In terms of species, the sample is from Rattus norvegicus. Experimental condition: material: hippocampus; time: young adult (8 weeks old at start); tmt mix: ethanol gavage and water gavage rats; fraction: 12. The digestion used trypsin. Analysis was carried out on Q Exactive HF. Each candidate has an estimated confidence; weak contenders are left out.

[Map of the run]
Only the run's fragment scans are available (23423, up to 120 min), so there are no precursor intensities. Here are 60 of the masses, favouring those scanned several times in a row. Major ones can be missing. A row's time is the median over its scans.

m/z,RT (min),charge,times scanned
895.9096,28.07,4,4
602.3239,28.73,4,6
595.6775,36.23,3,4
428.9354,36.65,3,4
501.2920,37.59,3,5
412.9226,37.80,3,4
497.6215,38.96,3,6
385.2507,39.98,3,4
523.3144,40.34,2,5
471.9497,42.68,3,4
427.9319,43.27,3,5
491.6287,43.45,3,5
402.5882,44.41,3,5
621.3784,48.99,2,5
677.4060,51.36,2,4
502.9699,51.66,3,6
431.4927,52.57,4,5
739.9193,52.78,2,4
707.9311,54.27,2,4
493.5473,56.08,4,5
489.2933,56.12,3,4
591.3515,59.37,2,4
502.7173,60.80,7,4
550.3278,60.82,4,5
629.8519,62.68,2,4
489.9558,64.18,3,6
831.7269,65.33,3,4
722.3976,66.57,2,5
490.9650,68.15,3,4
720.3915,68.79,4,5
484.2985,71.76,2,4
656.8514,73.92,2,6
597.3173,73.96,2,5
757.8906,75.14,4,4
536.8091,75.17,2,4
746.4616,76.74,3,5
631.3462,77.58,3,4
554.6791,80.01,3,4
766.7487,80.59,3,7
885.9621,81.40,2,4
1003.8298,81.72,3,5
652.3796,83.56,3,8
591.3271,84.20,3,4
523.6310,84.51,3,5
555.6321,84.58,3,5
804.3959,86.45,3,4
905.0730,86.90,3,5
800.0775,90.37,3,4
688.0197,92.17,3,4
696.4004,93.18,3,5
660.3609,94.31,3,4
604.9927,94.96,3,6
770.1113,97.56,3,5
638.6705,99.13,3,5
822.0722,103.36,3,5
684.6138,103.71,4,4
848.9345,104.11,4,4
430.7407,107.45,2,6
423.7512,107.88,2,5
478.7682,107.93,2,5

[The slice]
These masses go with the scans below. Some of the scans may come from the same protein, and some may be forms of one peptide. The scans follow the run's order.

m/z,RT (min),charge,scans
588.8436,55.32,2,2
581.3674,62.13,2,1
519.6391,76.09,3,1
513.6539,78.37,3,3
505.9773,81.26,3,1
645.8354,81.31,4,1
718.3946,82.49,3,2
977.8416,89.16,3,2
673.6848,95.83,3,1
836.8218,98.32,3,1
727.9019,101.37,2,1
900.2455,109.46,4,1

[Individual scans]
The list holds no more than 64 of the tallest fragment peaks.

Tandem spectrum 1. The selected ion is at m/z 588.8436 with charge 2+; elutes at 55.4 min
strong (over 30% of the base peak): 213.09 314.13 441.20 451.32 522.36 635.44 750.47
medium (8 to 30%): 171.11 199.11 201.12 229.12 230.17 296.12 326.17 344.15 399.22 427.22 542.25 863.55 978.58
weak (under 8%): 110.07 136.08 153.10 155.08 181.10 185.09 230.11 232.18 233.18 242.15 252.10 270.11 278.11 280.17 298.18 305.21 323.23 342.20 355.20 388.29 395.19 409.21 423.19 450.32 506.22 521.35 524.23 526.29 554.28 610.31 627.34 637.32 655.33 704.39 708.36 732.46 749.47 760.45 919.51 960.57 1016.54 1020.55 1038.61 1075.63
Matched peaks: 185.09 b2; 201.12 int. VE-CO; 229.12 int. VE; 296.12 b3-H2O; 305.21 tag ion; 314.13 b3; 342.20 int. ELV; 399.22 a4; 409.21 b4-H2O; 427.22 b4; 451.32 y1; 522.36 y2; 526.29 b5; 627.34 a6; 637.32 b6-H2O; 655.33 b6; 708.36 b7-H2O; 732.46 y4-H2O; 750.47 y4; 863.55 y5
Shortlist: {"(ac)-AAELVEAK(tmtpro)": 0.99}

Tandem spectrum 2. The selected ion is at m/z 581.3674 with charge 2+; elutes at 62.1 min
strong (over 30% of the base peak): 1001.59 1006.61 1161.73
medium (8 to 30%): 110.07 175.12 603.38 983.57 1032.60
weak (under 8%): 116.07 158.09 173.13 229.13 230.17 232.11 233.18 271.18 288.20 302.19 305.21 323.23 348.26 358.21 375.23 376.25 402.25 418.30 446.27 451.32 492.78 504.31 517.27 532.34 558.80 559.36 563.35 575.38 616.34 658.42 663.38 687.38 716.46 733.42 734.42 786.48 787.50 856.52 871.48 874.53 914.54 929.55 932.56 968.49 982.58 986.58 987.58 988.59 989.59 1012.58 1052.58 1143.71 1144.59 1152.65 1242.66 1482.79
Matched peaks: 158.09 y1-NH3; 175.12 y1; 271.18 y2-NH3; 288.20 y2; 305.21 tag ion; 348.26 a1; 358.21 y3-NH3; 375.23 y3; 376.25 b1; 446.27 y4; 504.31 b2; 559.36 y5; 575.38 a3; 603.38 b3; 658.42 y6; 716.46 b4; 786.48 y7; 787.50 b5; 856.52 b6-H2O; 874.53 b6; 1161.73 p
Shortlist: {"(tmtpro)-AQVLASLR": 0.90}

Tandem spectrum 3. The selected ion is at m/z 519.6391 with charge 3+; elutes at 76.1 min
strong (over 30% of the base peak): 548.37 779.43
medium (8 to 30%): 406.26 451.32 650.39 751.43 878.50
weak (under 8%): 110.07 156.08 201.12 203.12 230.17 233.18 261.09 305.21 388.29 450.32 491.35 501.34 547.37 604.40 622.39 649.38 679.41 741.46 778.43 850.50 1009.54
Matched peaks: 261.09 int. ME; 305.21 tag ion; 406.26 b1; 451.32 y1; 491.35 a2; 501.34 b2-H2O; 548.37 y2; 622.39 a3; 650.39 b3; 679.41 y3; 751.43 a4; 779.43 b4; 850.50 a5; 878.50 b5; 1009.54 b6
Shortlist: {"(tmtpro)-TLMEVMPK(tmtpro)": 0.99}

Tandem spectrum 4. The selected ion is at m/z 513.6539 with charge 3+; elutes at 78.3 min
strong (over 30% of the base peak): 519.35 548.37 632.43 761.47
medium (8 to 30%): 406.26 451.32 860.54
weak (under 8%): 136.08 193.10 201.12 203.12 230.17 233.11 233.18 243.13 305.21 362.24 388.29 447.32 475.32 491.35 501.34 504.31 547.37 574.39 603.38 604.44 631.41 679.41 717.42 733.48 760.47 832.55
Matched peaks: 243.13 int. IE; 305.21 tag ion; 406.26 b1; 451.32 y1; 491.35 a2; 501.34 b2-H2O; 519.35 b2; 548.37 y2; 604.44 a3; 632.43 b3; 679.41 y3; 733.48 a4; 760.47 y4-H2O; 761.47 b4; 832.55 a5; 860.54 b5
Shortlist: {"(tmtpro)-TLIEVMPK(tmtpro)": 0.99}

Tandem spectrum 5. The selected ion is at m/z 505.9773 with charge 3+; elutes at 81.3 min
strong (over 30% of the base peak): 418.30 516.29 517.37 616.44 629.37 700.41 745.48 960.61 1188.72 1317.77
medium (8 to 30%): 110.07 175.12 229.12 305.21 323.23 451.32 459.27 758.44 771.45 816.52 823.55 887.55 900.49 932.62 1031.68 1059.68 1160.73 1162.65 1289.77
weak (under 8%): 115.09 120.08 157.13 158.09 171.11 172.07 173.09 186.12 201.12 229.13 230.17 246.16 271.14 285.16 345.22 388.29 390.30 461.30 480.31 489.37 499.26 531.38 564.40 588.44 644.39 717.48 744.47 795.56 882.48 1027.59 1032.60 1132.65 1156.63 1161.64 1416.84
Matched peaks: 158.09 y1-NH3; 171.11 int. LG; 172.07 int. GN; 175.12 y1; 201.12 int. VE-CO; 229.12 int. VE; 229.13 y2-NH3; 246.16 y2; 271.14 int. GNV; 285.16 int. LGN; 305.21 tag ion; 345.22 y3; 390.30 a1; 418.30 b1; 459.27 y4; 489.37 a2; 499.26 y5-NH3; 516.29 y5; 517.37 b2; 588.44 a3; 616.44 b3; 629.37 y6; 700.41 y7; 717.48 a4; 745.48 b4; 771.45 y8; 816.52 b5; 882.48 y9-H2O; 887.55 b6; 900.49 y9
Shortlist: {"(tmtpro)-LVVEAALGNVAR": 0.99}

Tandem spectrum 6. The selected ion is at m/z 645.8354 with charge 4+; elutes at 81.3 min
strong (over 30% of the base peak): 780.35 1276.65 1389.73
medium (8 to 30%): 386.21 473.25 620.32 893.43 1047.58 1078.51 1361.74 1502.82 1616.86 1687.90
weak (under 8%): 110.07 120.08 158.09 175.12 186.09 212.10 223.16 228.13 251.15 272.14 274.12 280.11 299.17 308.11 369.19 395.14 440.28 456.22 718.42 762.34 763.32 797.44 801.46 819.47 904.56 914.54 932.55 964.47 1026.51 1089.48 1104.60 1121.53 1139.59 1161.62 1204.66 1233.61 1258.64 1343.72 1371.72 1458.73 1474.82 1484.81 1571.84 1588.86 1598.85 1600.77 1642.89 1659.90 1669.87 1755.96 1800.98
Matched peaks: 110.07 immonium H; 120.08 immonium F; 158.09 y1-NH3; 175.12 y1; 186.09 int. NA; 212.10 int. PN; 228.13 int. IN; 272.14 y2-NH3; 274.12 int. LC(cam); 280.11 int. C(cam)F-CO; 299.17 int. INA; 308.11 int. C(cam)F; 369.19 y3-NH3; 386.21 y3; 395.14 int. C(cam)FS; 456.22 y4-NH3; 473.25 y4; 620.32 y5; 718.42 b3; 762.34 y6-H2O; 763.32 y6-NH3; 780.35 y6; 801.46 b4-H2O; 819.47 b4; 893.43 y7; 904.56 a5; 914.54 b5-H2O; 932.55 b5; 964.47 y8; 1047.58 b6; 1078.51 y9; 1104.60 b7; 1161.62 b8; 1258.64 b9-H2O; 1276.65 b9; 1361.74 a10; 1371.72 b10-H2O; 1389.73 b10; 1474.82 a11; 1484.81 b11-H2O; 1502.82 b11; 1588.86 a12; 1598.85 b12-H2O; 1616.86 b12; 1659.90 a13; 1669.87 b13-H2O; 1687.90 b13; 1800.98 b14
Shortlist: {"(tmtpro)-HLYTLDGGDIINALC(cam)FSPNR": 0.99}

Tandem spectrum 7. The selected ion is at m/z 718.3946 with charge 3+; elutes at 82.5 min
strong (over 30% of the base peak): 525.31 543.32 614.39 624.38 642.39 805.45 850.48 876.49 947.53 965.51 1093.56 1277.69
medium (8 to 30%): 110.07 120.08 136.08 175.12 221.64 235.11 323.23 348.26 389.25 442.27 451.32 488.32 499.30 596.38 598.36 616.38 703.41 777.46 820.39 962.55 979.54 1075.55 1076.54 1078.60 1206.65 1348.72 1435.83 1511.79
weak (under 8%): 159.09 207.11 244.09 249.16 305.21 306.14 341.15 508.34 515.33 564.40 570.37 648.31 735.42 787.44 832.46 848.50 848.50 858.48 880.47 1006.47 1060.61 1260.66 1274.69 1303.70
Matched peaks: 110.07 immonium H; 120.08 immonium F; 136.08 immonium Y; 175.12 y1; 207.11 int. YA-CO; 221.64 b1²⁺; 235.11 int. YA; 244.09 int. QD; 305.21 tag ion; 306.14 int. YAA; 389.25 y3; 442.27 b1; 488.32 y4; 515.33 a2; 525.31 b2-H2O; 543.32 b2; 598.36 y5-H2O; 614.39 a3; 616.38 y5; 624.38 b3-H2O; 642.39 b3; 703.41 y6; 777.46 a4; 787.44 b4-H2O; 805.45 b4; 832.46 y7-H2O; 848.50 a5; 850.48 y7; 858.48 b5-H2O; 876.49 b5; 947.53 b6; 965.51 y8; 1060.61 b7; 1075.55 y9-H2O; 1076.54 y9-NH3; 1093.56 y9; 1206.65 y10; 1260.66 y11-NH3; 1277.69 y11; 1303.70 b9; 1348.72 y12; 1511.79 y13
Shortlist: {"(tmtpro)-HTVYAALQDFSQVTLR": 0.99}

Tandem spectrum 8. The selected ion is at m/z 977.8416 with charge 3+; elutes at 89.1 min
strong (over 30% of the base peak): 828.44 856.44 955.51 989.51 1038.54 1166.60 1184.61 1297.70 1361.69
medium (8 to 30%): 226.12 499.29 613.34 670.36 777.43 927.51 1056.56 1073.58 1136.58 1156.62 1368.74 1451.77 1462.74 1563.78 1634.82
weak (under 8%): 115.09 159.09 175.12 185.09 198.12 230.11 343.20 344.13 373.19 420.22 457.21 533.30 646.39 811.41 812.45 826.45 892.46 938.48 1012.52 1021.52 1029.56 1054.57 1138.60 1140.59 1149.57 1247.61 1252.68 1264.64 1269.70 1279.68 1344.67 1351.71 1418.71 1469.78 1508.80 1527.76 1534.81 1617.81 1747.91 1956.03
Matched peaks: 159.09 immonium W; 175.12 y1; 198.12 int. PQ-CO; 226.12 int. PQ; 230.11 int. TQ; 343.20 int. TQI; 344.13 int. PDM; 373.19 int. PQF; 420.22 y4; 457.21 int. PDMI; 499.29 b2; 533.30 y5; 613.34 b3; 646.39 y6; 670.36 b4; 777.43 y7; 828.44 a5; 856.44 b5; 892.46 y8; 927.51 a6; 938.48 y17²⁺; 955.51 b6; 989.51 y9; 1038.54 y19²⁺; 1056.56 b7; 1136.58 y10; 1156.62 a8; 1166.60 b8-H2O; 1184.61 b8; 1247.61 y11-NH3; 1264.64 y11; 1269.70 a9; 1279.68 b9-H2O; 1297.70 b9; 1344.67 y12-NH3; 1351.71 b10-NH3; 1361.69 y12; 1368.74 b10; 1451.77 b11-H2O; 1462.74 y13; 1469.78 b11; 1563.78 y14; 1634.82 y15; 1747.91 y16
Shortlist: {"(tmtpro)-GHNGWVTQIATTPQFPDMILSASR": 0.99}

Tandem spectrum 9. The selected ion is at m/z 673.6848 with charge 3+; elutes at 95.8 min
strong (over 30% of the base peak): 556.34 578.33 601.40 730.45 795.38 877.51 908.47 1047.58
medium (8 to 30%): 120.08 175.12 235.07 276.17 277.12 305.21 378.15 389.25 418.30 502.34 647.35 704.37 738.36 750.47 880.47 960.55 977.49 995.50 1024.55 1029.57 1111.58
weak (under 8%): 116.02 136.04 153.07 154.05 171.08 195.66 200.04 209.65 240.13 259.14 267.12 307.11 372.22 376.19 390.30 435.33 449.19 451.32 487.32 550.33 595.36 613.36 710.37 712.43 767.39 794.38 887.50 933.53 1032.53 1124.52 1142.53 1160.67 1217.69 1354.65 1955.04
Matched peaks: 120.08 immonium F; 175.12 y1; 235.07 int. SM(ox); 259.14 y2-NH3; 276.17 y2; 277.12 int. FE; 305.21 tag ion; 372.22 y3-NH3; 376.19 int. FEV; 389.25 y3; 390.30 a1; 418.30 b1; 502.34 y4; 550.33 a2; 578.33 b2; 601.40 y5; 710.37 a3; 712.43 y6-H2O; 730.45 y6; 738.36 b3; 767.39 a4; 795.38 b4; 877.51 y7; 880.47 a5; 908.47 b5; 960.55 y8-CH4SO; 977.49 b6-H2O; 995.50 b6; 1024.55 y8; 1047.58 y9-CH4SO; 1111.58 y9; 1124.52 b7-H2O; 1142.53 b7; 1160.67 y10-CH4SO; 1217.69 y11-CH4SO; 1354.65 b9-CH4SO
Shortlist: {"(tmtpro)-LC(cam)C(cam)GLSM(ox)FEVILTR": 0.99}

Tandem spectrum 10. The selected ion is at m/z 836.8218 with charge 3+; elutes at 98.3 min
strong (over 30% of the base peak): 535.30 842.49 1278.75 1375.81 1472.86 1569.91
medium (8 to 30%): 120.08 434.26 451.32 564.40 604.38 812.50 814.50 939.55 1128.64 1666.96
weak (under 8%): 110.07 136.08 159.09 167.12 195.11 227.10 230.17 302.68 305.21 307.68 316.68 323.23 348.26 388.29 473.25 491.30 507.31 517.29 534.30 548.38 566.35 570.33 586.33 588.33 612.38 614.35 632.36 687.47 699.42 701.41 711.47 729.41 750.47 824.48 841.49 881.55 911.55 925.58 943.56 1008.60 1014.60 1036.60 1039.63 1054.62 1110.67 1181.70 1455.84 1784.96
Matched peaks: 167.12 int. PP-CO; 195.11 int. PP; 305.21 tag ion; 434.26 b1; 473.25 y5; 507.31 a2; 517.29 b2-H2O; 535.30 b2; 586.33 y6; 614.35 b3-H2O; 632.36 b3; 699.42 y7; 701.41 a4; 729.41 b4; 812.50 y8; 814.50 a5; 824.48 b5-H2O; 842.49 b5; 911.55 a6; 925.58 y9; 939.55 b6; 1008.60 a7; 1036.60 b7; 1039.63 y10; 1110.67 y11; 1181.70 y12; 1278.75 y13; 1375.81 y14; 1455.84 y15-NH3; 1472.86 y15; 1569.91 y16; 1666.96 y17
Shortlist: {"(tmtpro)-ETPPLPPPPPAANLLLLGPSGR": 0.99}
Probably co-isolated: (tmtpro)-WLPLEANPEVTNQFLK(tmtpro)/3 at m/z 836.48, with 451.32 y1; 564.40 y2; 604.38 b2; 711.47 y3; 943.56 b5; 1014.60 b6; 1054.62 y6; 1128.64 b7

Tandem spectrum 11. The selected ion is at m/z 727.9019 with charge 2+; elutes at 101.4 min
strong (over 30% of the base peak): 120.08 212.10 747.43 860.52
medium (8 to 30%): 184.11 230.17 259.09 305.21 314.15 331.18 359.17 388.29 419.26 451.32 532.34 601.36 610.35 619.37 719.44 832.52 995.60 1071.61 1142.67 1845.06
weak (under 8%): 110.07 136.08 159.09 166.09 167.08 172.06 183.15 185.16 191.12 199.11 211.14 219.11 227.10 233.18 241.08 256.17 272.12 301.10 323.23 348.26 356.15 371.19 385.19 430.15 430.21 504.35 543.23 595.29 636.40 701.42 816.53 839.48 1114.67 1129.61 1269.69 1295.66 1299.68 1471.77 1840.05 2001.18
Matched peaks: 120.08 immonium F; 166.09 y1; 183.15 int. LP-CO; 184.11 int. PN-CO; 211.14 int. LP; 212.10 int. PN; 219.11 y2-H2O; 305.21 tag ion; 359.17 int. PNF; 419.26 b1; 430.21 int. PNFA; 504.35 a2; 532.34 b2; 595.29 y5; 601.36 b3-H2O; 619.37 b3; 719.44 a4; 747.43 b4; 832.52 a5; 860.52 b5; 1071.61 b7
Shortlist: {"(tmtpro)-NLSQLPNFAF": 0.99}

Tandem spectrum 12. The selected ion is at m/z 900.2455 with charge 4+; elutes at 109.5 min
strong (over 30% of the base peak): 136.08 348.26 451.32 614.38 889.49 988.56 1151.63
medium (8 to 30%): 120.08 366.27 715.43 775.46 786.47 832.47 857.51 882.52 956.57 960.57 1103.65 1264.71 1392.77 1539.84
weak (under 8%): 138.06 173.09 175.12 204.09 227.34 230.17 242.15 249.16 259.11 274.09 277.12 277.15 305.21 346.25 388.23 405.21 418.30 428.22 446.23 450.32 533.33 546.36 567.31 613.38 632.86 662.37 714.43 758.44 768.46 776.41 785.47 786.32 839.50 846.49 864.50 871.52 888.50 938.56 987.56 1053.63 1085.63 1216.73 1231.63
Matched peaks: 120.08 immonium F; 136.08 immonium Y; 173.09 int. TA; 242.15 int. LQ; 249.16 int. YL-CO; 259.11 int. FE-H2O; 277.12 int. FE; 277.15 int. YL; 305.21 tag ion; 405.21 int. YLQ; 418.30 b1; 451.32 y1; 533.33 b2; 614.38 y2; 662.37 b3; 715.43 y3; 768.46 y4-H2O; 775.46 b4; 786.47 y4; 832.47 b5; 839.50 y5-H2O; 857.51 y5; 889.49 b6; 938.56 y6-H2O; 956.57 y6; 960.57 a7; 988.56 b7; 1085.63 y7-H2O; 1103.65 y7; 1151.63 b8; 1216.73 y8; 1264.71 b9; 1392.77 b10; 1539.84 b11
Shortlist: {"(tmtpro)-LDELGGVYLQFEEGLELTALFVAATYK(tmtpro)": 0.99}

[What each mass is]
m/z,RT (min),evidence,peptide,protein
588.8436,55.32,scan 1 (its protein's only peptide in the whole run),(ac)-AAELVEAK(tmtpro),Pias4 (rests on one peptide)
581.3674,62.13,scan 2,(tmtpro)-AQVLASLR,Pde4d (or a close relative)
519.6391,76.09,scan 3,(tmtpro)-TLMEVMPK(tmtpro),a variant or close relative of Cyfip2
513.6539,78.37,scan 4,(tmtpro)-TLIEVMPK(tmtpro),Cyfip2
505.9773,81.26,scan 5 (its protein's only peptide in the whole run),(tmtpro)-LVVEAALGNVAR,Mib2 (rests on one peptide)
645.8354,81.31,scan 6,(tmtpro)-HLYTLDGGDIINALC(cam)FSPNR,Rack1
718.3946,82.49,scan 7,(tmtpro)-HTVYAALQDFSQVTLR,a variant or close relative of Cyfip2
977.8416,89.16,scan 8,(tmtpro)-GHNGWVTQIATTPQFPDMILSASR,Rack1
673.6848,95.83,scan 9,(tmtpro)-LC(cam)C(cam)GLSM(ox)FEVILTR,Cyfip2
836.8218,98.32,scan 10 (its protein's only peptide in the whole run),(tmtpro)-ETPPLPPPPPAANLLLLGPSGR,Nyap1 (rests on one peptide)
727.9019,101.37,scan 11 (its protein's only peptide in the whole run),(tmtpro)-NLSQLPNFAF,Tcf25 (rests on one peptide)
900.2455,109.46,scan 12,(tmtpro)-LDELGGVYLQFEEGLELTALFVAATYK(tmtpro),Rpn2

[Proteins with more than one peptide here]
- Scans 3, 4, 7 and 9: 4 peptides of Cytoplasmic FMR1-interacting protein (Cyfip2, A0A0G2JT63) or of its close relatives.
- Scans 6 and 8: 2 peptides of Small ribosomal subunit protein RACK1 (Rack1, P63245). These scans cover residues 13-36 and 226-245 of its 317 residues.